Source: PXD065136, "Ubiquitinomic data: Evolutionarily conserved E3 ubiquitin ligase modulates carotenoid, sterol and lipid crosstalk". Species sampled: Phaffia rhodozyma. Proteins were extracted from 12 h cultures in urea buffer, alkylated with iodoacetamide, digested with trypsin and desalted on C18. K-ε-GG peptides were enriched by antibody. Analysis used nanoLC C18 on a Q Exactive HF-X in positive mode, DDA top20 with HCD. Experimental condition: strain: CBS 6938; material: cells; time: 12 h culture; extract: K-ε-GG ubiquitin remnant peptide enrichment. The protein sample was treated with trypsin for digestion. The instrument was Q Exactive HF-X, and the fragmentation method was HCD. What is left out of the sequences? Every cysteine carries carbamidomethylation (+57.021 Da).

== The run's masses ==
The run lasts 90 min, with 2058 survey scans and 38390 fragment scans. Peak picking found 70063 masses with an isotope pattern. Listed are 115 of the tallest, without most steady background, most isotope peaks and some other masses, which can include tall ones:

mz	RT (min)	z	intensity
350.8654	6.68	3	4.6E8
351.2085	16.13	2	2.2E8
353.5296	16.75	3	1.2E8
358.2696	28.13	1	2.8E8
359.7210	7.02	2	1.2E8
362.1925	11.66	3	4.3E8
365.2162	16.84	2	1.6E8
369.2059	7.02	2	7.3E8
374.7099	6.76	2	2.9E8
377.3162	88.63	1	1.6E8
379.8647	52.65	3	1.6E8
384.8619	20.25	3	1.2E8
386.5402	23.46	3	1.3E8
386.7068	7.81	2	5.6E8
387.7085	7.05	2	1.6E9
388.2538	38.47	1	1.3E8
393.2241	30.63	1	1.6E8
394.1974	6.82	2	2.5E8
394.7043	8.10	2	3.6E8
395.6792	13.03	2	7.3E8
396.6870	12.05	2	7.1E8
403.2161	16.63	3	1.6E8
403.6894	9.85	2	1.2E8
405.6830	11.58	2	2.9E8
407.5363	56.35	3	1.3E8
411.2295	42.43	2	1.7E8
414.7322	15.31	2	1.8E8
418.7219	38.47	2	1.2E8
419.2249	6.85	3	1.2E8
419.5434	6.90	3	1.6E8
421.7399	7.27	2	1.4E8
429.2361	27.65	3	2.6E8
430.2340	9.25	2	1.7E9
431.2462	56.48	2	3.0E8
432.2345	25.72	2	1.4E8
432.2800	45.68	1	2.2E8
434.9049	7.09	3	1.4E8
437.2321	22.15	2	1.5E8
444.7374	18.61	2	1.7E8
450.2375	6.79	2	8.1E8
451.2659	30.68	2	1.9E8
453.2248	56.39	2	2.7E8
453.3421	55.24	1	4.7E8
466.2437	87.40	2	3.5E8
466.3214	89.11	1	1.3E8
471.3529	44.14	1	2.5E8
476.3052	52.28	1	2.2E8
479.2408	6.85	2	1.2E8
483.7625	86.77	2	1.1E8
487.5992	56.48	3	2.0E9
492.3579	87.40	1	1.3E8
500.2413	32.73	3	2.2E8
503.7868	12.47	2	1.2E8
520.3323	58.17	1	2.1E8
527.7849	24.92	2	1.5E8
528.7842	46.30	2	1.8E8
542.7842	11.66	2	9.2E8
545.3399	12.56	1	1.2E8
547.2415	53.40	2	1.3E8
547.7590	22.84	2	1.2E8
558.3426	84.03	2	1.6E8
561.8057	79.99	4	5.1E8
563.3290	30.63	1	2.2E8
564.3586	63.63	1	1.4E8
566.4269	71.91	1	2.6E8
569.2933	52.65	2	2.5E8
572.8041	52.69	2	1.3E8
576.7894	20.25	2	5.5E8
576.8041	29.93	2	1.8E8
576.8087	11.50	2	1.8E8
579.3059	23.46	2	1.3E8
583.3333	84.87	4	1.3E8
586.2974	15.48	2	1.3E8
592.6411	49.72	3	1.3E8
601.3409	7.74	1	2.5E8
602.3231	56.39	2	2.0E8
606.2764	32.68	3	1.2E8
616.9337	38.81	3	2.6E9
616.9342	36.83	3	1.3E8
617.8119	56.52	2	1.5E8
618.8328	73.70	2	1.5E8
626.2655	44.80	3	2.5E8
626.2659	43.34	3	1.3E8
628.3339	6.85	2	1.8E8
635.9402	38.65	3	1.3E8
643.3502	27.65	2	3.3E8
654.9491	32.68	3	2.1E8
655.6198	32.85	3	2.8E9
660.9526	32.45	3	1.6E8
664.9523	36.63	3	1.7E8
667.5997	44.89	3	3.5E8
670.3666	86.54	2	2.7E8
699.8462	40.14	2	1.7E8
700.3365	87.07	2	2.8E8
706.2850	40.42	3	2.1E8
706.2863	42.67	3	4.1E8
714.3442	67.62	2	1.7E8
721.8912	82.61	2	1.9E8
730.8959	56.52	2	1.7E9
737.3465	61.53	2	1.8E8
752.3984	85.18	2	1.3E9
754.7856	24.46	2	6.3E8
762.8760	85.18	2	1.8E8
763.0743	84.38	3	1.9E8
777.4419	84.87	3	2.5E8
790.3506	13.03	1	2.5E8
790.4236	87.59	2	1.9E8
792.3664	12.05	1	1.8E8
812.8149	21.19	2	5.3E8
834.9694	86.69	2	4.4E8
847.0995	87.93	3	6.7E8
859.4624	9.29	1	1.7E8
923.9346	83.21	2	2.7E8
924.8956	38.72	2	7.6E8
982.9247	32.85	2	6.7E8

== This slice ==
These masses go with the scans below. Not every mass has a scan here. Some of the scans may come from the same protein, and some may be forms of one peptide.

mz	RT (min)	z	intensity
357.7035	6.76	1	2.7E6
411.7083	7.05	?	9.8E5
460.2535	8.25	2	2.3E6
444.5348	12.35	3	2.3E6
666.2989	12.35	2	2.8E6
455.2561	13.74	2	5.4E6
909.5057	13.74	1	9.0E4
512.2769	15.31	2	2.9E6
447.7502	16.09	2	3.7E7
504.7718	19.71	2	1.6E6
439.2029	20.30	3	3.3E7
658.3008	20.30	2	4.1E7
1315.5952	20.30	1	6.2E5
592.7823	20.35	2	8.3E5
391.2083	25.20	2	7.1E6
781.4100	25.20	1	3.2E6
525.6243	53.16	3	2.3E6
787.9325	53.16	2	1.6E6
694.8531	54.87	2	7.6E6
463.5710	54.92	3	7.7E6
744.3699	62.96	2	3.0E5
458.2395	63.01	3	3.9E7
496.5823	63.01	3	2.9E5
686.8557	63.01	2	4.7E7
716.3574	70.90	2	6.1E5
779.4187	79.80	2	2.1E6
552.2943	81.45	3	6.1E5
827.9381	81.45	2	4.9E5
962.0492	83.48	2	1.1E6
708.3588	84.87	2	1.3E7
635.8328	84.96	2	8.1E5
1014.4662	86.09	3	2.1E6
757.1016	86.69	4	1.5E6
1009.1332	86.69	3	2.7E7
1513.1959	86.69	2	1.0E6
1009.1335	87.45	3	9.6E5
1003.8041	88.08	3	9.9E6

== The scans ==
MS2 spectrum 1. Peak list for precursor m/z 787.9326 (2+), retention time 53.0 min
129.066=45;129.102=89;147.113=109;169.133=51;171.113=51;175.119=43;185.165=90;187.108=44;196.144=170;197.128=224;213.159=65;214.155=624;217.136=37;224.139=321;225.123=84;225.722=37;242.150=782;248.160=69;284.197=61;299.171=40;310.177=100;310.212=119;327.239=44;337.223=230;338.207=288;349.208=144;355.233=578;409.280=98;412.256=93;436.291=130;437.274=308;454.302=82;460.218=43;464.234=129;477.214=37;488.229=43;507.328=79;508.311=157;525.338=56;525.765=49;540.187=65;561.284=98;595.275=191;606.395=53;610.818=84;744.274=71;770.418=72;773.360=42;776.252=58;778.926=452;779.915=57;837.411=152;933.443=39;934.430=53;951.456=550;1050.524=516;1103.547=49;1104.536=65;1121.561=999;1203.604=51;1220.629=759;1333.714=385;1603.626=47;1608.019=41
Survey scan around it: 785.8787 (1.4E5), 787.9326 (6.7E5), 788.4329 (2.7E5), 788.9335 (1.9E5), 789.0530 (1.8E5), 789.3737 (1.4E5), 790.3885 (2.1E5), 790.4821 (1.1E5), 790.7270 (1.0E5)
Likeliest peptide: QLIVAVNK(+114.04)MDTTK (prob. 99%)
Source protein: Translation elongation factor 1a (A0A0F7SHI4, Phaffia rhodozyma)
Interpreted peaks: y_1 147.11, y_2 248.16, y_3 349.21, y_4 464.23, y_5 595.28, y_6 837.41, y_7 951.46, y_8 1050.52, y_8^2 525.77, y_9 1121.56, y_9^2 561.28, y_10 1220.63, y_10^2 610.82, y_11 1333.71, b_2 242.15, b_3 355.23, b_4 454.30, b_5 525.34, y_1-H2O 129.10, y_7-H2O 933.44, y_7-NH3 934.43, y_9-H2O 1103.55, y_9-NH3 1104.54, y_10-NH3 1203.60, b_2-H2O 224.14, b_2-NH3 225.12, b_3-H2O 337.22, b_3-NH3 338.21, b_4-H2O 436.29, b_4-NH3 437.27, b_5-H2O 507.33, b_5-NH3 508.31, b_6-H2O 606.40, a_2 214.16, a_3 327.24, precursor-H2O^2 778.93, int. VA 171.11, int. IV-CO 185.17, int. IV 213.16, int. IVA 284.20, int. NK(+114.04)M 488.23

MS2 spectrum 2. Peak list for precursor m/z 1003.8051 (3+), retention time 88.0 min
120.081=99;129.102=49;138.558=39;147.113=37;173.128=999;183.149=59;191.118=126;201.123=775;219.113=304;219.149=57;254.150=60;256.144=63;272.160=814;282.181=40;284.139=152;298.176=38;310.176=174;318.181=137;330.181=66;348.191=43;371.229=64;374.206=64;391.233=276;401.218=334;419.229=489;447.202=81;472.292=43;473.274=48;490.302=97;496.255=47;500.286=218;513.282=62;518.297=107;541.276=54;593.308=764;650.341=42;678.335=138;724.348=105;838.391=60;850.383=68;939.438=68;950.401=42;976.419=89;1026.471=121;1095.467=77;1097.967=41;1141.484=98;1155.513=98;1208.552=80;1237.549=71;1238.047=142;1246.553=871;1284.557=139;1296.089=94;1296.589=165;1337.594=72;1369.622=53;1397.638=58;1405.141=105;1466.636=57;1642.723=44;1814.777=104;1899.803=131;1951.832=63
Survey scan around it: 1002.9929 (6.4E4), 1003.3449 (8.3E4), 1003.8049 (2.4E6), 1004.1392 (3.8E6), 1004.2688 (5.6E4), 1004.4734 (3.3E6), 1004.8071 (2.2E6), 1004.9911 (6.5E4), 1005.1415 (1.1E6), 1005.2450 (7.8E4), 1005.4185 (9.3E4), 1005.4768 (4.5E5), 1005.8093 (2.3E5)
Likeliest peptide: TVAFVPISGWHGDNMIEESTNMPWYK (prob. 99%)
Source protein: Translation elongation factor 1a (A0A0F7SHI4, Phaffia rhodozyma)
Interpreted peaks: y_1 147.11, y_2 310.18, y_3 496.26, y_4 593.31, y_5 724.35, y_6 838.39, y_7 939.44, y_8 1026.47, y_9 1155.51, y_10 1284.56, y_11 1397.64, y_13 1642.72, y_15 1814.78, y_16 1951.83, y_16^2 976.42, y_18^2 1097.97, y_19^2 1141.48, y_21^2 1246.55, y_22^2 1296.09, y_23^2 1369.62, y_24^2 1405.14, b_2 201.12, b_3 272.16, b_4 419.23, b_5 518.30, y_1-H2O 129.10, y_21-H2O^2 1237.55, y_21-NH3^2 1238.05, b_3-H2O 254.15, b_4-H2O 401.22, b_5-H2O 500.29, a_2 173.13, a_4 391.23, a_5 490.30, int. AF-CO 191.12, int. AF 219.11, int. PW-CO 256.14, int. PW 284.14, int. PIS 298.18, int. VAF 318.18, int. PWY 447.20, int. PISGW 541.28, int. PISGWH 678.34, Imm-F 120.08, y_22^2 iso1 1296.59

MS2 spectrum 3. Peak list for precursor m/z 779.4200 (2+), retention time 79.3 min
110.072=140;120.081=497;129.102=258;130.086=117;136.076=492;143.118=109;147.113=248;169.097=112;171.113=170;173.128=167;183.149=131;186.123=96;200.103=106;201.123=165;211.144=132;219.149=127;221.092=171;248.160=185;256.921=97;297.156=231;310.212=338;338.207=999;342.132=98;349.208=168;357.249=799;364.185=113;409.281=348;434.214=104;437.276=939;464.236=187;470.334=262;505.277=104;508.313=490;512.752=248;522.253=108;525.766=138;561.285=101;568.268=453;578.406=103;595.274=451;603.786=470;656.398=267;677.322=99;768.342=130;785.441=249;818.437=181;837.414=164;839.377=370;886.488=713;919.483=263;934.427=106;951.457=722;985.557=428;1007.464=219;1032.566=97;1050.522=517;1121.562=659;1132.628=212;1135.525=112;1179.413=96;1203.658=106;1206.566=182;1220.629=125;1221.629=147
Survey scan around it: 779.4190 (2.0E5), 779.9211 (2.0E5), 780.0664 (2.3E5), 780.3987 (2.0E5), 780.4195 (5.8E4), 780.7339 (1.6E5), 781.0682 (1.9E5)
Relative to scan 1, the neutral mass is about 17.03 Da lighter. The peaks in common include that scan's y_5, y_6, y_7, y_8, y_8^2, y_9, y_9^2 and y_10. Moved by the same mass: scan 1's b_3 to 338.21, b_4 to 437.28, b_5 to 508.31.
Likeliest peptide: (-17.03)-QLIVAVNK(+114.04)MDTTK (prob. 99%)
Source protein: Translation elongation factor 1a (A0A0F7SHI4, Phaffia rhodozyma)
Interpreted peaks: y_1 147.11, y_2 248.16, y_3 349.21, y_4 464.24, y_5 595.27, y_6 837.41, y_7 951.46, y_8 1050.52, y_8^2 525.77, y_9 1121.56, y_9^2 561.29, y_10 1220.63, b_3 338.21, b_4 437.28, b_5 508.31, y_1-H2O 129.10, y_1-NH3 130.09, y_7-NH3 934.43, a_3 310.21, a_4 409.28, y_10 iso1 1221.63
Further peaks fit a co-eluting peptide: YGANPHQAPAQAFVTEGELPIK/3 at m/z 780.07, with b_2 221.09, y_3 357.25, y_4 470.33, y_6 656.40, b_7 768.34, y_7 785.44, b_8 839.38, y_8 886.49, y_9 985.56, b_10 1007.46, y_10 1132.63, b_11 1135.53, y_11 1203.66, b_12 1206.57

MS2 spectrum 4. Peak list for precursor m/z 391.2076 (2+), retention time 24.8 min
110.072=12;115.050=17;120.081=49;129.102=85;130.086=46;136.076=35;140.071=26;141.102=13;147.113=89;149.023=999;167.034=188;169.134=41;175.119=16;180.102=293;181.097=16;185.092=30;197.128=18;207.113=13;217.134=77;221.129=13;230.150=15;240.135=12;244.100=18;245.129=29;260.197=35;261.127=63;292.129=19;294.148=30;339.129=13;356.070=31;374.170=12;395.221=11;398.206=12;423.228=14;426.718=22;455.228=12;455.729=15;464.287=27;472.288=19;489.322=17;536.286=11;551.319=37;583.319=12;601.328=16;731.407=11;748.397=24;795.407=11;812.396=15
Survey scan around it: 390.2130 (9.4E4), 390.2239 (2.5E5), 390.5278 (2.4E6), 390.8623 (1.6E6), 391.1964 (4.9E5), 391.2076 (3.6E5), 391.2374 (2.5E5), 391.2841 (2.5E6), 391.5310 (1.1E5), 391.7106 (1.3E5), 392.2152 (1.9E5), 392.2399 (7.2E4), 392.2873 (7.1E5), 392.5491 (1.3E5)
Likeliest peptide: ETSGFIK (prob. 90%)
Source protein: Translation elongation factor 1a (A0A0F7SHI4, Phaffia rhodozyma)
Interpreted peaks: y_1 147.11, y_2 260.20, y_4 464.29, y_5 551.32, y_1-H2O 129.10, y_1-NH3 130.09, Imm-F 120.08

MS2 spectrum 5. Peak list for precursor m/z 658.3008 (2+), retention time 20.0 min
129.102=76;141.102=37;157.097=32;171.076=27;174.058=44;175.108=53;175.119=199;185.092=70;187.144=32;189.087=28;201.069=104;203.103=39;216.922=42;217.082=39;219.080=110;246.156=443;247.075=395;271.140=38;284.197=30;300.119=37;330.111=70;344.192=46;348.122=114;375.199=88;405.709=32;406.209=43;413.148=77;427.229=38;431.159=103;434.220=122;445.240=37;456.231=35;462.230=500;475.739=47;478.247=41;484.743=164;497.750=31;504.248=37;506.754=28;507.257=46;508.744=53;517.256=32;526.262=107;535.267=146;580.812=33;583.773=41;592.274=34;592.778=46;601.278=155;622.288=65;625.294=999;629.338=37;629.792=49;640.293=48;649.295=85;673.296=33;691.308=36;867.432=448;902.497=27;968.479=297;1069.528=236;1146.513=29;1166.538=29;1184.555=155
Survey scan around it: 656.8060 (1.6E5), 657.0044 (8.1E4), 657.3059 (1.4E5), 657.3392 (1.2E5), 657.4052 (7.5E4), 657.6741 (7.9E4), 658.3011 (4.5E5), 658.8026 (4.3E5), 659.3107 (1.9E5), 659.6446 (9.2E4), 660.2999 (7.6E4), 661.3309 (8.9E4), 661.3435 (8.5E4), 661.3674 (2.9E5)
Likeliest peptide: MDTTK(+114.04)YSEAR (prob. 99%)
Source protein: Translation elongation factor 1a (A0A0F7SHI4, Phaffia rhodozyma)
Interpreted peaks: y_1 175.12, y_2 246.16, y_3 375.20, y_4 462.23, y_5 625.29, y_6 867.43, y_6^2 434.22, y_7 968.48, y_7^2 484.74, y_8 1069.53, y_8^2 535.27, y_9 1184.56, y_9^2 592.78, b_2 247.08, b_3 348.12, b_5 691.31, y_7-H2O^2 475.74, y_8-H2O^2 526.26, y_9-H2O 1166.54, y_9-H2O^2 583.77, b_3-H2O 330.11, b_4-H2O 431.16, b_5-H2O 673.30, a_2 219.08, precursor-H2O^2 649.30, int. TT-CO 175.11, int. TT-H2O 185.09, int. DT-CO 189.09, int. TT 203.10, int. DT 217.08, int. TK(+114.04) 344.19, int. K(+114.04)Y 406.21, int. TTK(+114.04)-H2O 427.23, int. TTK(+114.04) 445.24, int. TK(+114.04)Y 507.26

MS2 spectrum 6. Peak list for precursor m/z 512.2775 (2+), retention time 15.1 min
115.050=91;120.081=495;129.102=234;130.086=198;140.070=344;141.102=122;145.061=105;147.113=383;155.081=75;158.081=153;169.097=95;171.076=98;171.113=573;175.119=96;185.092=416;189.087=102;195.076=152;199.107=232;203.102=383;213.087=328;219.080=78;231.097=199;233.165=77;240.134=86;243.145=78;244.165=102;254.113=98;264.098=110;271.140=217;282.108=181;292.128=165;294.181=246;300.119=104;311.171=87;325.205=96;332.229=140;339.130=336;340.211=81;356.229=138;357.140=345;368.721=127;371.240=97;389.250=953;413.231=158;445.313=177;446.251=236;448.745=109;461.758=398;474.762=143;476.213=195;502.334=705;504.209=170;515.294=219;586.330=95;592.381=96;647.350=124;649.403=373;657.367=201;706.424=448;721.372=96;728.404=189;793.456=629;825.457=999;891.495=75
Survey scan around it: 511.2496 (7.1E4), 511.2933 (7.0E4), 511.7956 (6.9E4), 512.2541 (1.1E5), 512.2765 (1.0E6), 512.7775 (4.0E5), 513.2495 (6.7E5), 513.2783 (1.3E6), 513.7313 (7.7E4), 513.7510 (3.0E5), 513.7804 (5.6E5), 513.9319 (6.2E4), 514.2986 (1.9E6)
Compared with scan 4, the neutral mass is about 242.14 Da heavier. The peaks in common include that scan's y_1. Moved by the same mass: that scan's y_2 to 502.33 (y_3 here), y_4 to 706.42 (y_5 here), y_5 to 793.46 (y_6 here).
Likeliest peptide: ETSGFIK(+114.04)K (prob. 99%)
Source protein: Translation elongation factor 1a (A0A0F7SHI4, Phaffia rhodozyma)
Interpreted peaks: y_1 147.11, y_2 389.25, y_3 502.33, y_4 649.40, y_4^2 325.21, y_5 706.42, y_6 793.46, b_2 231.10, y_1-H2O 129.10, y_1-NH3 130.09, y_2-H2O 371.24, b_2-H2O 213.09, b_3-H2O 300.12, b_4-H2O 357.14, b_5-H2O 504.21, a_2 203.10, int. SGF 292.13, Imm-F 120.08

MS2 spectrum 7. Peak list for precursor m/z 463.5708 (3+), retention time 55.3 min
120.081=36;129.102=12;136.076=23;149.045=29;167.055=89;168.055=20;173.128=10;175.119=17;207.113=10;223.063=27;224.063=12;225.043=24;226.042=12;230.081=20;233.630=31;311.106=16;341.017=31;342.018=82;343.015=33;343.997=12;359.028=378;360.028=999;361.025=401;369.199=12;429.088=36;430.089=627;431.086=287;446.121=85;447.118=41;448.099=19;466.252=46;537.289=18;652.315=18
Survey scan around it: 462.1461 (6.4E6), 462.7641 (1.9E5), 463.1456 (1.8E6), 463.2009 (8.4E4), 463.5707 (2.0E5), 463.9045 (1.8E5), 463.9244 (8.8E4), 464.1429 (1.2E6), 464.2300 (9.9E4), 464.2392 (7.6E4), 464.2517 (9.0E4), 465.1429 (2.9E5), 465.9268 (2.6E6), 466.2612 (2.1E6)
Likeliest peptide: YM(+15.99)ITVIDAPGHR (prob. 90%)
Source protein: Translation elongation factor 1a (A0A0F7SHI4, Phaffia rhodozyma)
Interpreted peaks: y_1 175.12, y_3 369.20, y_4 466.25, y_4^2 233.63, y_5 537.29, y_6 652.32, b_2 311.11, Imm-Y 136.08

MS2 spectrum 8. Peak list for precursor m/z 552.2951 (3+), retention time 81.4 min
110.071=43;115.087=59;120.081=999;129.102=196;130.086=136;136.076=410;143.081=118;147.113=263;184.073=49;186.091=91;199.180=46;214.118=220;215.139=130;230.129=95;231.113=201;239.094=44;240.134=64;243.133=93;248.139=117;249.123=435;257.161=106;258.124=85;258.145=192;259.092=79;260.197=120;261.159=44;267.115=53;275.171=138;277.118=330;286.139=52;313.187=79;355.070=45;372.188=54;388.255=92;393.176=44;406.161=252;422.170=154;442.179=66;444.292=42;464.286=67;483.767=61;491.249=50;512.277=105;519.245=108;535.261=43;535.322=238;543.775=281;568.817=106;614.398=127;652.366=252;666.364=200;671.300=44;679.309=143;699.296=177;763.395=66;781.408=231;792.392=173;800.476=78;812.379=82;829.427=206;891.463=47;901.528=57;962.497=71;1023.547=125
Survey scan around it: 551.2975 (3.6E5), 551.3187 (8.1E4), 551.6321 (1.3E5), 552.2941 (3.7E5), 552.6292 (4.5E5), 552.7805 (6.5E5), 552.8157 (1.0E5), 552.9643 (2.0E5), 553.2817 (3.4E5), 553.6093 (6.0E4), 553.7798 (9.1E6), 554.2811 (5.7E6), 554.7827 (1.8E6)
Compared with scan 4, this peptide measures about 873.46 Da heavier. The peaks in common include scan 4's y_1, y_2 and y_4.
Likeliest peptide: FEEIIK(+114.04)ETSGFIK (prob. 99%)
Source protein: Translation elongation factor 1a (A0A0F7SHI4, Phaffia rhodozyma)
Interpreted peaks: y_1 147.11, y_2 260.20, y_4 464.29, y_6 652.37, y_7 781.41, y_8 1023.55, y_8^2 512.28, y_9^2 568.82, b_2 277.12, b_3 406.16, b_4 519.25, y_1-H2O 129.10, y_1-NH3 130.09, y_7-H2O 763.40, b_8-H2O^2 543.78, a_2 249.12, a_4 491.25, int. EI-CO 215.14, int. EI 243.13, int. EE 259.09, int. FI 261.16, int. K(+114.04)E 372.19, int. TSGF 393.18, Imm-F 120.08

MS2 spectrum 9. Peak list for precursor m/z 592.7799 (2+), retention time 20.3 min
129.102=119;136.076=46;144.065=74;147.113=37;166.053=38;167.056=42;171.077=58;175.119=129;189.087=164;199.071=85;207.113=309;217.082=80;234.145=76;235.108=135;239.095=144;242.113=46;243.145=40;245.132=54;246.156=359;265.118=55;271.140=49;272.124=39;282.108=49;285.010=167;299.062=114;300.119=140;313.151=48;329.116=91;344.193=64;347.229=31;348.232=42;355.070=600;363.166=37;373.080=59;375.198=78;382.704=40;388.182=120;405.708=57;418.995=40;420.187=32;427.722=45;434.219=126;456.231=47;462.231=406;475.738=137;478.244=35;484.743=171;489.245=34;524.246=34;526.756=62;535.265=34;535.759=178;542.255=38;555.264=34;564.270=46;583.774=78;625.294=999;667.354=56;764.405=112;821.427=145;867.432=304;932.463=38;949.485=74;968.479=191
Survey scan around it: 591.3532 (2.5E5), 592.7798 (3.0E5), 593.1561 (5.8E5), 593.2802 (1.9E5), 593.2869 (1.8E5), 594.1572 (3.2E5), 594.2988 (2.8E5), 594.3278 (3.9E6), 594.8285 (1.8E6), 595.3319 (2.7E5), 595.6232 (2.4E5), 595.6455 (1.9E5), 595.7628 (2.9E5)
Compared with scan 5, this peptide measures about 131.04 Da lighter. Recurring here: that scan's y_3, y_4, y_5, y_6, y_6^2, y_7, y_7^2 and y_8^2. Shifted by that mass: that scan's b_3 to 217.08 (b_2 here).
Likeliest peptide: DTTK(+114.04)YSEAR (prob. 99%)
Source protein: Translation elongation factor 1a (A0A0F7SHI4, Phaffia rhodozyma)
Interpreted peaks: y_1 175.12, y_2 246.16, y_3 375.20, y_4 462.23, y_5 625.29, y_5^2 313.15, y_6 867.43, y_6^2 434.22, y_7 968.48, y_7^2 484.74, y_8^2 535.27, b_2 217.08, y_7-H2O^2 475.74, y_8-NH3^2 526.76, b_2-H2O 199.07, b_3-H2O 300.12, b_4-H2O 542.26, b_4-NH3^2 272.12, a_2 189.09, precursor-H2O^2 583.77, int. TK(+114.04) 344.19, Imm-Y 136.08

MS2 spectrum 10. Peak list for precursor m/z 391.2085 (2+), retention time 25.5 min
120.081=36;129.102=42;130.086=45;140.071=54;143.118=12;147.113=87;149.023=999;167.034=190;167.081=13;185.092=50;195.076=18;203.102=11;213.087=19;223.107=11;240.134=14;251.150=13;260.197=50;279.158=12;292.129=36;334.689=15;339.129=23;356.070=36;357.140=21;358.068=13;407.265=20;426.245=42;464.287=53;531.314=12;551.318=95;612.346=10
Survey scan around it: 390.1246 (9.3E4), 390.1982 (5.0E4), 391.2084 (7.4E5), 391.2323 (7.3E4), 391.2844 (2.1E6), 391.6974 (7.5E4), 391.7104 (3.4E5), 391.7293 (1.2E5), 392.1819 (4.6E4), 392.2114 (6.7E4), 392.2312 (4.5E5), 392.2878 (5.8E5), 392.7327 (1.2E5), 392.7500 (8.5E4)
Same precursor as scan 4. Recurring here: that scan's y_1, y_2, y_4 and y_5.
Likeliest peptide: ETSGFIK (prob. 99%)
Source protein: Translation elongation factor 1a (A0A0F7SHI4, Phaffia rhodozyma)
Interpreted peaks: y_1 147.11, y_2 260.20, y_3 407.27, y_4 464.29, y_5 551.32, y_1-H2O 129.10, y_1-NH3 130.09, b_2-H2O 213.09, b_4-H2O 357.14, a_2 203.10, int. SGF 292.13, Imm-F 120.08

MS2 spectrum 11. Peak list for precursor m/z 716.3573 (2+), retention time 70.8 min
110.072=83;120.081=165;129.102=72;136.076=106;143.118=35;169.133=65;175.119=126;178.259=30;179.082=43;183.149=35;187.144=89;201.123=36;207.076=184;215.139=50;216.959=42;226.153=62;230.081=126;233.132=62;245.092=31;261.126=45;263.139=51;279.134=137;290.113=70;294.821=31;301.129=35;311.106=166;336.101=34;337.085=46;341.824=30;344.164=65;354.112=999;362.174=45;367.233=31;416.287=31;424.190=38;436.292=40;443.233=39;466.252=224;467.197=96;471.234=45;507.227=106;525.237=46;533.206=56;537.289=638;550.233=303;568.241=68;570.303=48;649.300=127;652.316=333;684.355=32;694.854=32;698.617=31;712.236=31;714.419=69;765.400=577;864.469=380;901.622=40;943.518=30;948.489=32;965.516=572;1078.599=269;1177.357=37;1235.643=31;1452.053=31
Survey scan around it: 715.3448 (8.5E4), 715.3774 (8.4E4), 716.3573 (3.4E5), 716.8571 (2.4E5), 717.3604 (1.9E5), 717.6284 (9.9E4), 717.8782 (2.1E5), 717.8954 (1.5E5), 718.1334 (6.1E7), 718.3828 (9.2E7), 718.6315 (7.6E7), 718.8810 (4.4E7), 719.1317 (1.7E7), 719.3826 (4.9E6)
Against scan 7, this peptide measures about 43.01 Da heavier. Shared peaks include scan 7's y_1, y_4, y_5 and y_6. Moved by the same mass: scan 7's b_2 to 354.11.
Likeliest peptide: (+43.01)-YM(+15.99)ITVIDAPGHR (prob. 90%)
Source protein: Translation elongation factor 1a (A0A0F7SHI4, Phaffia rhodozyma)
Interpreted peaks: y_1 175.12, y_4 466.25, y_5 537.29, y_6 652.32, y_7 765.40, y_8 864.47, y_9 965.52, y_10 1078.60, b_1 207.08, b_2 354.11, b_3 467.20, b_4 568.24, y_9-NH3 948.49, b_2-CH4SO 290.11, b_2-H2O 336.10, b_4-H2O 550.23, b_5-H2O 649.30, a_1 179.08, precursor-CH4SO^2 684.36, int. IT-CO 187.14, int. TV 201.12, int. IT 215.14, int. M(+15.99)I-CO 233.13, int. M(+15.99)I 261.13, int. M(+15.99)IT-H2O 344.16, int. M(+15.99)IT 362.17, Imm-H 110.07, Imm-Y 136.08

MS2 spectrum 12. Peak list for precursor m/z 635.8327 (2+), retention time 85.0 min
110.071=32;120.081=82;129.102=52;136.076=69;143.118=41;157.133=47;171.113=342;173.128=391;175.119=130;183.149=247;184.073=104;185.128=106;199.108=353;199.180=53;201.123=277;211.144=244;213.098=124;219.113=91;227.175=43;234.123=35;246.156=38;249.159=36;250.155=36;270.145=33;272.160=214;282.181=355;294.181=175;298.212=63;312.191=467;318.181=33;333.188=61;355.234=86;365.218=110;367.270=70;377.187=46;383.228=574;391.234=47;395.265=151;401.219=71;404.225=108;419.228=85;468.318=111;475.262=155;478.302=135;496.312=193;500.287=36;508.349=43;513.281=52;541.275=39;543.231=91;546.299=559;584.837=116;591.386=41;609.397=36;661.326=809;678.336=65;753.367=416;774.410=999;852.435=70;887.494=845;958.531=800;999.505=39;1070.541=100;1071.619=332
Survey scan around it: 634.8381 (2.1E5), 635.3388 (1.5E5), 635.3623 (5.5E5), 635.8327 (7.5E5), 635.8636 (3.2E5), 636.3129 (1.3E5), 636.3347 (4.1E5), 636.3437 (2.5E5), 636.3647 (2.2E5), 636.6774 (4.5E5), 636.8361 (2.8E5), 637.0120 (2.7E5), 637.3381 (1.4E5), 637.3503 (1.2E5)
Against scan 2, the neutral mass is about 1738.74 Da lighter. The peaks in common include that scan's b_2, b_3 and b_4. Shifted by that mass, divided by the ion's charge: scan 2's y_21^2 to 377.19 (y_7^2 here).
Likeliest peptide: TVAFVPISGWHG (prob. 99%)
Source protein: Translation elongation factor 1a (A0A0F7SHI4, Phaffia rhodozyma)
Interpreted peaks: y_2 213.10, y_5 543.23, y_7 753.37, y_7^2 377.19, y_8 852.44, y_9 999.51, y_10 1070.54, b_2 201.12, b_3 272.16, b_4 419.23, b_4-H2O 401.22, b_5-H2O 500.29, a_2 173.13, a_4 391.23, Imm-H 110.07, Imm-F 120.08

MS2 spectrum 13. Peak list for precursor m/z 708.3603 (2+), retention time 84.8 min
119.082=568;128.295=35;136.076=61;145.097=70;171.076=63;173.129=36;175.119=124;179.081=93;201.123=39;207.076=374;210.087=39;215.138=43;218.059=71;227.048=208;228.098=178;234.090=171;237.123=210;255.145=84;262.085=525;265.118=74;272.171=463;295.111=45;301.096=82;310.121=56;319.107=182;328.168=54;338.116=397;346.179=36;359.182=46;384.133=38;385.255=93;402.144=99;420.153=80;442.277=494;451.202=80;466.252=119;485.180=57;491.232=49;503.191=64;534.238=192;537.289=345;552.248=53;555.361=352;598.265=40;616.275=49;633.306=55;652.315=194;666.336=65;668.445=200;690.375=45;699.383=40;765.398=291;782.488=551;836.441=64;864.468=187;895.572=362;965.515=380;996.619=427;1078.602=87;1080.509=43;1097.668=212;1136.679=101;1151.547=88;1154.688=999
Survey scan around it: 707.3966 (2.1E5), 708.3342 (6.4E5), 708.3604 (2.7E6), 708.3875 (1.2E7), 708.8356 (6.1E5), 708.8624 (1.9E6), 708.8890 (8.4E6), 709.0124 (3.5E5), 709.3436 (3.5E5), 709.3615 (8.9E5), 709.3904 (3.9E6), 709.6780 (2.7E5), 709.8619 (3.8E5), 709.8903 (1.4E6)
Relative to scan 11, this peptide measures about 15.99 Da lighter. Shared peaks include that scan's y_1, y_4, y_5, y_6, y_7, y_8, y_9 and y_10. Moved by the same mass: that scan's b_2 to 338.12, b_3 to 451.20, b_4 to 552.25.
Likeliest peptide: (+43.01)-YMITVIDAPGHR (prob. 85%) / none of these (prob. 15%)
Source protein: Translation elongation factor 1a (A0A0F7SHI4, Phaffia rhodozyma)
Interpreted peaks: y_1 175.12, y_4 466.25, y_5 537.29, y_6 652.32, y_7 765.40, y_8 864.47, y_9 965.52, y_10 1078.60, b_1 207.08, b_2 338.12, b_3 451.20, b_4 552.25, b_4-H2O 534.24, b_5-H2O 633.31, a_1 179.08, a_2 310.12, int. MIT-H2O 328.17, int. MIT 346.18, Imm-Y 136.08

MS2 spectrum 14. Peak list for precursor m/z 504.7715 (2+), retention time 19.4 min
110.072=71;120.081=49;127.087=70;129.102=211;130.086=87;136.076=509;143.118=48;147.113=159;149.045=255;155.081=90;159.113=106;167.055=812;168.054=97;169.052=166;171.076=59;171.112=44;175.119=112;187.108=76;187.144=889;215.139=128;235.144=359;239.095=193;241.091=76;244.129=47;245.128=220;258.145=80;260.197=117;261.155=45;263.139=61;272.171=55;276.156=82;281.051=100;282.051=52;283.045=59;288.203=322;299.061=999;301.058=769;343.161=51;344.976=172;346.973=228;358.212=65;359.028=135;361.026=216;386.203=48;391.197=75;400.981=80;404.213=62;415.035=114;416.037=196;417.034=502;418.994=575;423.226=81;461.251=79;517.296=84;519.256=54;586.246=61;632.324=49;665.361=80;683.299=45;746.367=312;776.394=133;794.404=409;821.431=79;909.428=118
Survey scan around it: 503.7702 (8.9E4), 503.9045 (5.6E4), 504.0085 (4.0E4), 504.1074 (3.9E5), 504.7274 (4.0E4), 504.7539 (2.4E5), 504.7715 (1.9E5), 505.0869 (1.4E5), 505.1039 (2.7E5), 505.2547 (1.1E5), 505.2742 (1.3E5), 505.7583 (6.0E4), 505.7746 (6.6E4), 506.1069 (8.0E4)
Likeliest peptide: TLEK(+114.04)FEK (prob. 50%) / TIEK(+114.04)FEK (prob. 50%)
The I/L forms fit the peaks equally well.
Source protein: Translation elongation factor 1a (A0A0F7SHI4, Phaffia rhodozyma)
Interpreted peaks, assuming the first: y_1 147.11, y_2 276.16, y_3 423.23, y_4 665.36, y_5 794.40, b_2 215.14, y_1-H2O 129.10, y_1-NH3 130.09, y_2-H2O 258.15, y_5-H2O 776.39, a_2 187.14, Imm-F 120.08
Further peaks fit a co-eluting peptide: VYNDIQEK/2 at m/z 504.75, with b_2 263.14, y_3 404.21, y_4 517.30, y_5 632.32, y_6 746.37, y_7 909.43

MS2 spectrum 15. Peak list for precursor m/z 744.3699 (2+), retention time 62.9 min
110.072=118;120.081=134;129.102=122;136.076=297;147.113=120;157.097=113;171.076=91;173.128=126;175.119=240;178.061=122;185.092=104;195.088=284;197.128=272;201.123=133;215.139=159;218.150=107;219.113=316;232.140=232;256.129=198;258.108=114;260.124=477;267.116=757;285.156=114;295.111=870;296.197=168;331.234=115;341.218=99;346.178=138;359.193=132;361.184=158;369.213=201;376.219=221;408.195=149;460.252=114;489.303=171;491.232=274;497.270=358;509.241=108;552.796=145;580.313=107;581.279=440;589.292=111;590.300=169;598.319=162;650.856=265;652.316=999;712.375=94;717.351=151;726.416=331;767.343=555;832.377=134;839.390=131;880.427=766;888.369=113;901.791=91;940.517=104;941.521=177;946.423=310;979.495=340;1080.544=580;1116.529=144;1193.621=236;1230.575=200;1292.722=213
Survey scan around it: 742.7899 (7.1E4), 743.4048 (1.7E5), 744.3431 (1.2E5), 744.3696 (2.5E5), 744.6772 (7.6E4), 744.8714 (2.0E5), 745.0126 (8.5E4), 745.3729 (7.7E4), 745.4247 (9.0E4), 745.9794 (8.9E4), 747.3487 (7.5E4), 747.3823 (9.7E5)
Likeliest peptide: YMITVIDAPGHRD (prob. 99%)
Source protein: Translation elongation factor 1a (A0A0F7SHI4, Phaffia rhodozyma)
Interpreted peaks: y_5 581.28, y_6 652.32, y_7 767.34, y_8 880.43, y_9 979.50, y_10 1080.54, y_11 1193.62, b_2 295.11, b_3 408.20, b_4 509.24, b_4-H2O 491.23, b_5-H2O 590.30, a_2 267.12, int. TV-CO 173.13, int. GH 195.09, int. IT-H2O 197.13, int. TV 201.12, int. IT 215.14, int. MIT 346.18, Imm-H 110.07, Imm-Y 136.08

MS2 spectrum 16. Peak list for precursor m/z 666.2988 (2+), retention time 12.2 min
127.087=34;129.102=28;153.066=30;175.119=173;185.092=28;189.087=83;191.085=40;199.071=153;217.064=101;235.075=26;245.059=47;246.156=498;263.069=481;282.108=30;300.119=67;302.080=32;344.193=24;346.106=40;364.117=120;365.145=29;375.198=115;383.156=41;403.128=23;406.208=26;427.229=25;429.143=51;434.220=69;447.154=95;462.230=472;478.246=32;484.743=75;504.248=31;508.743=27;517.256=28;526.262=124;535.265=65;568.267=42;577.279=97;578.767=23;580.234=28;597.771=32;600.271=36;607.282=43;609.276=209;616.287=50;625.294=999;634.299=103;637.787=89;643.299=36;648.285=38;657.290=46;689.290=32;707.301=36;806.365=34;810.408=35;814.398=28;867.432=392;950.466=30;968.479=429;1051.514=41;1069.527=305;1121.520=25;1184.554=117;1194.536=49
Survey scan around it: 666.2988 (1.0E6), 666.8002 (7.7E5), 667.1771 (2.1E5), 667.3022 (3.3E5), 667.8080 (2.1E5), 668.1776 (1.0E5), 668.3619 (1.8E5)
Against scan 5, the neutral mass is about 16.00 Da heavier. Recurring here: that scan's y_5, y_6, y_6^2, y_7, y_7^2, y_8, y_8^2 and y_9. Moved by the same mass: scan 5's b_2 to 263.07, b_3 to 364.12, b_5 to 707.30.
Likeliest peptide: M(+15.99)DTTK(+114.04)YSEAR (prob. 99%)
Source protein: Translation elongation factor 1a (A0A0F7SHI4, Phaffia rhodozyma)
Interpreted peaks: y_1 175.12, y_2 246.16, y_3 375.20, y_4 462.23, y_5 625.29, y_6 867.43, y_6^2 434.22, y_7 968.48, y_7^2 484.74, y_8 1069.53, y_8^2 535.27, y_9 1184.55, b_2 263.07, b_3 364.12, b_5 707.30, y_5-H2O 607.28, y_7-H2O 950.47, y_8-H2O 1051.51, y_8-H2O^2 526.26, b_2-CH4SO 199.07, b_2-H2O 245.06, b_3-CH4SO 300.12, b_3-H2O 346.11, b_4-H2O 447.15, b_5-H2O 689.29, b_6-CH4SO 806.37, a_2 235.08, precursor-CH4SO^2 634.30, precursor-H2O^2 657.29, int. TK(+114.04) 344.19, int. K(+114.04)Y 406.21

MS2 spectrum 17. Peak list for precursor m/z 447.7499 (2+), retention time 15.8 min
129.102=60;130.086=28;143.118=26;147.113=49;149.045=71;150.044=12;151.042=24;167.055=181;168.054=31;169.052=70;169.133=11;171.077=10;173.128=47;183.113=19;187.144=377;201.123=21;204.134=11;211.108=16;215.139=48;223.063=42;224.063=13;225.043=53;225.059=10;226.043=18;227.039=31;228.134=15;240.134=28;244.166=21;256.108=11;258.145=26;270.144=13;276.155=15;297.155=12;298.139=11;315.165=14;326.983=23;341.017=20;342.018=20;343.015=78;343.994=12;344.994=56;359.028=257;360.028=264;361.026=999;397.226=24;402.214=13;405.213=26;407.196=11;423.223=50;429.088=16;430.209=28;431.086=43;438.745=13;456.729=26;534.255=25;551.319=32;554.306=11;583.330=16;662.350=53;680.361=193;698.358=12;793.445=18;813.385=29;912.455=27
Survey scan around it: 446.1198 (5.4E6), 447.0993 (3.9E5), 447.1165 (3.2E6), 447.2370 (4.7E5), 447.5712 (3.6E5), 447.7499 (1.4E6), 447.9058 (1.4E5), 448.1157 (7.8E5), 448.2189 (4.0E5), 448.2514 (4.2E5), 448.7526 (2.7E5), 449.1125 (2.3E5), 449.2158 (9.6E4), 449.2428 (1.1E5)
Likeliest peptide: TLEKFEK (prob. 50%) / TIEKFEK (prob. 50%)
The I/L forms fit the peaks equally well.
Source protein: Translation elongation factor 1a (A0A0F7SHI4, Phaffia rhodozyma)
Interpreted peaks, assuming the first: y_1 147.11, y_2 276.16, y_3 423.22, y_4 551.32, y_5 680.36, y_6 793.45, y_6^2 397.23, b_2 215.14, y_1-H2O 129.10, y_1-NH3 130.09, y_2-H2O 258.15, y_3-H2O 405.21, y_5-H2O 662.35, a_2 187.14, precursor-H2O^2 438.75, int. EKFE 534.26

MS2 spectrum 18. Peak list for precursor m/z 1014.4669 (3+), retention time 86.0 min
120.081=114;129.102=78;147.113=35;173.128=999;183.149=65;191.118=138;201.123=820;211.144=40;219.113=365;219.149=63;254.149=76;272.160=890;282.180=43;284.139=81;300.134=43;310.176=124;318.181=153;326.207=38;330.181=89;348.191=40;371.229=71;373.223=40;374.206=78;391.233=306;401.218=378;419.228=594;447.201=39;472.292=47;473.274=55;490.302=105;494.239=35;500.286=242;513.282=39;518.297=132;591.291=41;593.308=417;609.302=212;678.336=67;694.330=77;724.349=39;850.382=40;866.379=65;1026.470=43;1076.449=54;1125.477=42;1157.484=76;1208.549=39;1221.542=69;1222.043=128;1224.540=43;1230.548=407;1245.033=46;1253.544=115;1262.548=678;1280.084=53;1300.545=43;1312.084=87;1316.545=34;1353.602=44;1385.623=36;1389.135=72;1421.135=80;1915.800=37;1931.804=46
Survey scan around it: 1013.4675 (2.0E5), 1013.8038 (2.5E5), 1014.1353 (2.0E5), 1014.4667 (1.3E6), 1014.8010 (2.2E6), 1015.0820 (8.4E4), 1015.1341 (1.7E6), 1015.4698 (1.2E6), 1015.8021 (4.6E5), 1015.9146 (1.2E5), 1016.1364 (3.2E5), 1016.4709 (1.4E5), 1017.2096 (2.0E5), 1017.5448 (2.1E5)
Relative to scan 2, the neutral mass is about 31.99 Da heavier. The peaks in common include scan 2's b_2, b_3, b_4, b_5, y_1, y_2 and y_4. Shifted by that mass, divided by the ion's charge: scan 2's y_19^2 to 1157.48, y_21^2 to 1262.55, y_22^2 to 1312.08, y_23^2 to 1385.62, y_24^2 to 1421.14.
Likeliest peptide: TVAFVPISGWHGDNM(+15.99)IEESTNM(+15.99)PWYK (prob. 80%) / TVAFVPISGW(+15.99)HGDNM(+15.99)IEESTNMPWYK (prob. 5%) / none of these (prob. 15%)
Same sequence; the site is what is uncertain.
Source protein: Translation elongation factor 1a (A0A0F7SHI4, Phaffia rhodozyma)
Interpreted peaks, assuming the first: y_1 147.11, y_2 310.18, y_4 593.31, y_10 1300.55, y_19^2 1157.48, y_21^2 1262.55, y_22^2 1312.08, y_23^2 1385.62, y_24^2 1421.14, b_2 201.12, b_3 272.16, b_4 419.23, b_5 518.30, y_1-H2O 129.10, y_17-H2O^2 1076.45, y_19-CH4SO^2 1125.48, y_21-CH4SO^2 1230.55, y_21-H2O^2 1253.54, y_22-CH4SO^2 1280.08, y_24-CH4SO^2 1389.14, b_3-H2O 254.15, b_4-H2O 401.22, b_5-H2O 500.29, a_2 173.13, a_4 391.23, a_5 490.30, int. PI-CO 183.15, int. AF-CO 191.12, int. PI 211.14, int. AF 219.11, int. PW 284.14, int. VAF 318.18, int. PWY 447.20, int. PISGWH 678.34, Imm-F 120.08

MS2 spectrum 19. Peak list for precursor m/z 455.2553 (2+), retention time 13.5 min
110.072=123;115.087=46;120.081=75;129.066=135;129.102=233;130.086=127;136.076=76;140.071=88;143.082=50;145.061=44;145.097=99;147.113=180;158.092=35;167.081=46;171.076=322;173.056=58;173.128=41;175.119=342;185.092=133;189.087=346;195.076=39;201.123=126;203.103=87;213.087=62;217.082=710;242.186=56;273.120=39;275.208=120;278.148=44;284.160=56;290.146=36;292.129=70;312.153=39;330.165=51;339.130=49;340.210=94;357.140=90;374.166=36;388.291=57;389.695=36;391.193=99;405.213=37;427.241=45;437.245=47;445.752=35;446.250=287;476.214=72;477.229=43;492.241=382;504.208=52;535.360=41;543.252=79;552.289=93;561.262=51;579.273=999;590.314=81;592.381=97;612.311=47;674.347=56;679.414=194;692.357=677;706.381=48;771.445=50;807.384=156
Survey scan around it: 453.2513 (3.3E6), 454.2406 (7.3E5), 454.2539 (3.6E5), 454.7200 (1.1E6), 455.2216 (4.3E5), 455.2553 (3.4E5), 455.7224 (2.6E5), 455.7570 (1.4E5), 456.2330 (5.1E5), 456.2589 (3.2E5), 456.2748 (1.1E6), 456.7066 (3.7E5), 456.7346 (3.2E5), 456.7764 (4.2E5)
Relative to scan 6, this peptide measures about 114.04 Da lighter. The peaks in common include scan 6's y_1. Moved by the same mass: that scan's y_2 to 275.21, y_3 to 388.29, y_4 to 535.36, y_5 to 592.38, y_6 to 679.41.
Likeliest peptide: ETSGFIKK (prob. 99%)
Source protein: Translation elongation factor 1a (A0A0F7SHI4, Phaffia rhodozyma)
Interpreted peaks: y_1 147.11, y_2 275.21, y_3 388.29, y_4 535.36, y_5 592.38, y_6 679.41, y_6^2 340.21, y_1-H2O 129.10, y_1-NH3 130.09, b_2-H2O 213.09, b_4-H2O 357.14, b_5-H2O 504.21, a_2 203.10, precursor-H2O^2 446.25, Imm-F 120.08

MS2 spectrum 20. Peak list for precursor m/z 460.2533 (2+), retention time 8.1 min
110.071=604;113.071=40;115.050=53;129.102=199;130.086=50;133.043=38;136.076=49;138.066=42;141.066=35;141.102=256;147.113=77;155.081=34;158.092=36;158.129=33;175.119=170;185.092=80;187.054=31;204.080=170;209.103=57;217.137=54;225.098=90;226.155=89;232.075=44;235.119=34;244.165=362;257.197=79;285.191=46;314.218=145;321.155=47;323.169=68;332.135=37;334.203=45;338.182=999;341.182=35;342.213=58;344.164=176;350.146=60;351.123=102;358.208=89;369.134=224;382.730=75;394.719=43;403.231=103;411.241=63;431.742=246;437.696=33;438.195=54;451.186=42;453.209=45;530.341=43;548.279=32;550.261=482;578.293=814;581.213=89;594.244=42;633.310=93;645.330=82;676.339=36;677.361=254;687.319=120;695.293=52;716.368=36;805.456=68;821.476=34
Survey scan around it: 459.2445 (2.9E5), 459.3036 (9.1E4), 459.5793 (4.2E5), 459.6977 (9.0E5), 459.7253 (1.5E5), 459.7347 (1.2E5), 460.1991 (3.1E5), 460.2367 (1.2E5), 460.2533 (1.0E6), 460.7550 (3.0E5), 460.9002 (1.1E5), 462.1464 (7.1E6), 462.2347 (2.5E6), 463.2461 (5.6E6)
Likeliest peptide: K(+114.04)VGYNPK (prob. 99%)
Source protein: Translation elongation factor 1a (A0A0F7SHI4, Phaffia rhodozyma)
Interpreted peaks: y_1 147.11, y_2 244.17, y_3 358.21, y_5 578.29, y_6 677.36, b_2 342.21, b_5 676.34, y_1-H2O 129.10, y_1-NH3 130.09, y_2-H2O 226.16, y_3-NH3 341.18, a_2 314.22, Imm-Y 136.08
Further peaks fit a co-eluting peptide: CAHPDYR/2 at m/z 459.70, with y_1 175.12, b_2 232.08, y_2 338.18, b_3 369.13, y_3 453.21, y_4 550.26, b_5 581.21, y_5 687.32

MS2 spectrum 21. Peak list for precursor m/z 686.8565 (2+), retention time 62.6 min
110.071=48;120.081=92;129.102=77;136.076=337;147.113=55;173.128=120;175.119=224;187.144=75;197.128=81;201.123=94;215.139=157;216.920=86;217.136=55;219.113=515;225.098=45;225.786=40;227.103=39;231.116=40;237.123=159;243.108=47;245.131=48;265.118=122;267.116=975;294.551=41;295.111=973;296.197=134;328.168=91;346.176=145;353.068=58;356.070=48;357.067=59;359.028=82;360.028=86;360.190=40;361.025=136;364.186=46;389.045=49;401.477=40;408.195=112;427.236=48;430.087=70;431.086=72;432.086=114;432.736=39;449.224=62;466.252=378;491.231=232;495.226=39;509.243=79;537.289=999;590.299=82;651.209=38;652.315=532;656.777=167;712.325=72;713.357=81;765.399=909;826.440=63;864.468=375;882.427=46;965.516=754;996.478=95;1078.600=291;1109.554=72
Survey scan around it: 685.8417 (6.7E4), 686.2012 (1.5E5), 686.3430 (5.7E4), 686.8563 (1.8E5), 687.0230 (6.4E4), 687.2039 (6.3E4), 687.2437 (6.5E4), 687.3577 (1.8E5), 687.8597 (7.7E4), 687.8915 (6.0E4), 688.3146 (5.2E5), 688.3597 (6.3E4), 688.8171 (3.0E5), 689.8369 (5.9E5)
Relative to scan 7, this peptide measures about 15.99 Da lighter. Shared peaks include scan 7's y_1, y_4, y_5 and y_6. Shifted by that mass: that scan's b_2 to 295.11.
Likeliest peptide: YMITVIDAPGHR (prob. 99%)
Source protein: Translation elongation factor 1a (A0A0F7SHI4, Phaffia rhodozyma)
Interpreted peaks: y_1 175.12, y_4 466.25, y_5 537.29, y_6 652.32, y_7 765.40, y_8 864.47, y_8^2 432.74, y_9 965.52, y_10 1078.60, b_2 295.11, b_3 408.20, b_4 509.24, y_4-NH3 449.22, b_4-H2O 491.23, b_5-H2O 590.30, a_2 267.12, int. TV-CO 173.13, int. IT-CO 187.14, int. IT-H2O 197.13, int. TV 201.12, int. IT 215.14, int. MI-CO 217.14, int. MI 245.13, int. MIT-H2O 328.17, int. MIT 346.18, Imm-H 110.07, Imm-Y 136.08

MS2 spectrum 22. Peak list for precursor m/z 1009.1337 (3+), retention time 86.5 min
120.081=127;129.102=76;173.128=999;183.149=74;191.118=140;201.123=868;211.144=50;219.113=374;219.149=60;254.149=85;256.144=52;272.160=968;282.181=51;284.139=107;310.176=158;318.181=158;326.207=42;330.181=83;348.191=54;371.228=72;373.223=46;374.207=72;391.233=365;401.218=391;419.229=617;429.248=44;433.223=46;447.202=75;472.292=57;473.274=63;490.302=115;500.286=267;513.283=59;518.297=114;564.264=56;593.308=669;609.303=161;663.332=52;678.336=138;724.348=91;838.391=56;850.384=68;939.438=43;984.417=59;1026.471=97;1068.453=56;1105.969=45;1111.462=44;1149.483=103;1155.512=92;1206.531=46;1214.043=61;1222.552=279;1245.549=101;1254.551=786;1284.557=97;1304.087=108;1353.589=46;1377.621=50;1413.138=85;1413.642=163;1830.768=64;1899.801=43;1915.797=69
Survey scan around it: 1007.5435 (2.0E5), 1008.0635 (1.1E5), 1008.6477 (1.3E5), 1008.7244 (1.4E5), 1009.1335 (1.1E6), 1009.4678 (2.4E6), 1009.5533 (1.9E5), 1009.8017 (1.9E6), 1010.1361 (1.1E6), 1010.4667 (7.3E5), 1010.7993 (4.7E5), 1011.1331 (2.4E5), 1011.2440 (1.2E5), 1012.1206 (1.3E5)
Compared with scan 2, the neutral mass is about 15.99 Da heavier. Shared peaks include scan 2's y_2, y_4, y_5, y_6, y_7, y_8, y_9 and y_10. Moved by the same mass, divided by the ion's charge: that scan's y_15 to 1830.77, y_16^2 to 984.42, y_18^2 to 1105.97, y_19^2 to 1149.48, y_21^2 to 1254.55.
Likeliest peptide: TVAFVPISGWHGDNM(+15.99)IEESTNMPWYK (prob. 99%)
Source protein: Translation elongation factor 1a (A0A0F7SHI4, Phaffia rhodozyma)
Interpreted peaks: y_2 310.18, y_4 593.31, y_5 724.35, y_6 838.39, y_7 939.44, y_8 1026.47, y_9 1155.51, y_10 1284.56, y_15 1830.77, y_16^2 984.42, y_18^2 1105.97, y_19^2 1149.48, y_21^2 1254.55, y_22^2 1304.09, y_23^2 1377.62, y_24^2 1413.14, b_2 201.12, b_3 272.16, b_4 419.23, b_5 518.30, y_1-H2O 129.10, y_17-H2O^2 1068.45, y_21-CH4SO^2 1222.55, y_21-H2O^2 1245.55, b_3-H2O 254.15, b_4-H2O 401.22, b_5-H2O 500.29, a_2 173.13, a_4 391.23, a_5 490.30, int. PI-CO 183.15, int. AF-CO 191.12, int. PI 211.14, int. AF 219.11, int. PW-CO 256.14, int. PW 284.14, int. VAF 318.18, int. PWY 447.20, int. PISGWH 678.34, Imm-F 120.08, y_24^2 iso1 1413.64

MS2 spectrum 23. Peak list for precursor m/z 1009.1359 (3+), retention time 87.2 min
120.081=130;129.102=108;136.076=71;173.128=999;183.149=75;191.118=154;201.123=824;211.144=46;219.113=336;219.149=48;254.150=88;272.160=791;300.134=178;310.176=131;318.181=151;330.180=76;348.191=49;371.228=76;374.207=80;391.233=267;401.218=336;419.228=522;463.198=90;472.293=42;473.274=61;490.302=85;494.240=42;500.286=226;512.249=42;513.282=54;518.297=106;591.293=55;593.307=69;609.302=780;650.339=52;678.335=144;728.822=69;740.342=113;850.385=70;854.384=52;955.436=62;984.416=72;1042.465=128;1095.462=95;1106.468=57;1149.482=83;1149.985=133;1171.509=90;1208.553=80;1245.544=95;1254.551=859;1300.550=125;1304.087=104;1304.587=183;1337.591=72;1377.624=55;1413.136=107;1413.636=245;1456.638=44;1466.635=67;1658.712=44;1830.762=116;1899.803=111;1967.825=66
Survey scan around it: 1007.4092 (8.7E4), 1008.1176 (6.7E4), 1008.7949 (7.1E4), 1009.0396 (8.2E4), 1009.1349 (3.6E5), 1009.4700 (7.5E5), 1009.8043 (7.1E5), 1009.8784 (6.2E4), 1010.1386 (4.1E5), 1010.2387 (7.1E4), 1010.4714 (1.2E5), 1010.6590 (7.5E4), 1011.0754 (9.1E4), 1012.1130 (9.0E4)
The same precursor as scan 22. A modification may sit on another residue here, which would move the fragments between the two sites. Recurring here: that scan's y_2, y_15, y_16^2, y_19^2, y_21^2, y_22^2, y_23^2 and y_24^2.
Likeliest peptide: TVAFVPISGWHGDNMIEESTNMPW(+15.99)YK (prob. 80%) / TVAFVPISGWHGDNMIEESTNM(+15.99)PWYK (prob. 15%)
Same sequence; the site is what is uncertain.
Source protein: Translation elongation factor 1a (A0A0F7SHI4, Phaffia rhodozyma)
Interpreted peaks, assuming the first: y_2 310.18, y_3 512.25, y_4 609.30, y_5 740.34, y_6 854.38, y_7 955.44, y_8 1042.47, y_9 1171.51, y_10 1300.55, y_11 1413.64, y_13 1658.71, y_15 1830.76, y_16 1967.83, y_16^2 984.42, y_19^2 1149.48, y_21^2 1254.55, y_22^2 1304.09, y_23^2 1377.62, y_24^2 1413.14, b_2 201.12, b_3 272.16, b_4 419.23, b_5 518.30, y_1-H2O 129.10, y_3-H2O 494.24, y_4-H2O 591.29, y_21-H2O^2 1245.54, b_3-H2O 254.15, b_4-H2O 401.22, b_5-H2O 500.29, a_2 173.13, a_4 391.23, a_5 490.30, int. PI-CO 183.15, int. AF-CO 191.12, int. PI 211.14, int. AF 219.11, int. PW(+15.99) 300.13, int. VAF 318.18, int. PW(+15.99)Y 463.20, int. PISGWH 678.34, Imm-F 120.08, Imm-Y 136.08, y_19^2 iso1 1149.99, y_22^2 iso1 1304.59

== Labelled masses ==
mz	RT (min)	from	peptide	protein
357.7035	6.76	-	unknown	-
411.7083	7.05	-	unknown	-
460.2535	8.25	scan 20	K(+114.04)VGYNPK	Translation elongation factor 1a (A0A0F7SHI4)
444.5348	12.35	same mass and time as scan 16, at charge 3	M(+15.99)DTTK(+114.04)YSEAR	Translation elongation factor 1a (A0A0F7SHI4)
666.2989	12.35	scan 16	M(+15.99)DTTK(+114.04)YSEAR	Translation elongation factor 1a (A0A0F7SHI4)
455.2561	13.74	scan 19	ETSGFIKK	Translation elongation factor 1a (A0A0F7SHI4)
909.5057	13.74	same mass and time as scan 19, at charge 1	ETSGFIKK	Translation elongation factor 1a (A0A0F7SHI4)
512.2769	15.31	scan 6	ETSGFIK(+114.04)K	Translation elongation factor 1a (A0A0F7SHI4)
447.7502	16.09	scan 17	TLEKFEK (I or L uncertain)	Translation elongation factor 1a (A0A0F7SHI4)
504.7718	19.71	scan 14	TLEK(+114.04)FEK (I or L uncertain)	Translation elongation factor 1a (A0A0F7SHI4)
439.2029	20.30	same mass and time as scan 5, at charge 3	MDTTK(+114.04)YSEAR	Translation elongation factor 1a (A0A0F7SHI4)
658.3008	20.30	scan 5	MDTTK(+114.04)YSEAR	Translation elongation factor 1a (A0A0F7SHI4)
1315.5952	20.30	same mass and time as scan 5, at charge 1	MDTTK(+114.04)YSEAR	Translation elongation factor 1a (A0A0F7SHI4)
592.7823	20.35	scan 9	DTTK(+114.04)YSEAR	Translation elongation factor 1a (A0A0F7SHI4)
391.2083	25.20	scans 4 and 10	ETSGFIK	Translation elongation factor 1a (A0A0F7SHI4)
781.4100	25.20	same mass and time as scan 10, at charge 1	ETSGFIK	Translation elongation factor 1a (A0A0F7SHI4)
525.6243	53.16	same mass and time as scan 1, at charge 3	QLIVAVNK(+114.04)MDTTK	Translation elongation factor 1a (A0A0F7SHI4)
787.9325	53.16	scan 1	QLIVAVNK(+114.04)MDTTK	Translation elongation factor 1a (A0A0F7SHI4)
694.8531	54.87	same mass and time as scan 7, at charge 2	YM(+15.99)ITVIDAPGHR	Translation elongation factor 1a (A0A0F7SHI4)
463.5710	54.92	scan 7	YM(+15.99)ITVIDAPGHR	Translation elongation factor 1a (A0A0F7SHI4)
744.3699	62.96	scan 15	YMITVIDAPGHRD	Translation elongation factor 1a (A0A0F7SHI4)
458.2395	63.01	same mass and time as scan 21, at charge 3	YMITVIDAPGHR	Translation elongation factor 1a (A0A0F7SHI4)
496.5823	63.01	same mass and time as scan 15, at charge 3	YMITVIDAPGHRD	Translation elongation factor 1a (A0A0F7SHI4)
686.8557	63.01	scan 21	YMITVIDAPGHR	Translation elongation factor 1a (A0A0F7SHI4)
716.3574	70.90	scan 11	(+43.01)-YM(+15.99)ITVIDAPGHR	Translation elongation factor 1a (A0A0F7SHI4)
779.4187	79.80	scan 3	(-17.03)-QLIVAVNK(+114.04)MDTTK	Translation elongation factor 1a (A0A0F7SHI4)
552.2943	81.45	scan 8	FEEIIK(+114.04)ETSGFIK	Translation elongation factor 1a (A0A0F7SHI4)
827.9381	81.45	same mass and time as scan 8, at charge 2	FEEIIK(+114.04)ETSGFIK	Translation elongation factor 1a (A0A0F7SHI4)
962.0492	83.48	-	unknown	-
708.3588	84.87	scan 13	(+43.01)-YMITVIDAPGHR	Translation elongation factor 1a (A0A0F7SHI4)
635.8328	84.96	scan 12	TVAFVPISGWHG	Translation elongation factor 1a (A0A0F7SHI4)
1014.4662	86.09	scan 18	TVAFVPISGWHGDNM(+15.99)IEESTNM(+15.99)PWYK (site uncertain)	Translation elongation factor 1a (A0A0F7SHI4)
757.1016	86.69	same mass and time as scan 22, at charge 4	TVAFVPISGWHGDNM(+15.99)IEESTNMPWYK	Translation elongation factor 1a (A0A0F7SHI4)
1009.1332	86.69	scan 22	TVAFVPISGWHGDNM(+15.99)IEESTNMPWYK	Translation elongation factor 1a (A0A0F7SHI4)
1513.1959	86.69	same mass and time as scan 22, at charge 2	TVAFVPISGWHGDNM(+15.99)IEESTNMPWYK	Translation elongation factor 1a (A0A0F7SHI4)
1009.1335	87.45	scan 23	TVAFVPISGWHGDNMIEESTNMPW(+15.99)YK (site uncertain)	Translation elongation factor 1a (A0A0F7SHI4)
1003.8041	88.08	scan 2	TVAFVPISGWHGDNMIEESTNMPWYK	Translation elongation factor 1a (A0A0F7SHI4)

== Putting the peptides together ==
- Scans 1, 2, 3, 4, 5, 6, 7, 8, 9, 10, 11, 12, 13, 14, 15, 16, 17, 18, 19, 20, 21, 22 and 23: 12 peptides of Translation elongation factor 1a (A0A0F7SHI4, Phaffia rhodozyma). These scans cover residues 95-101, 142-154 and 204-267 of its 517 residues.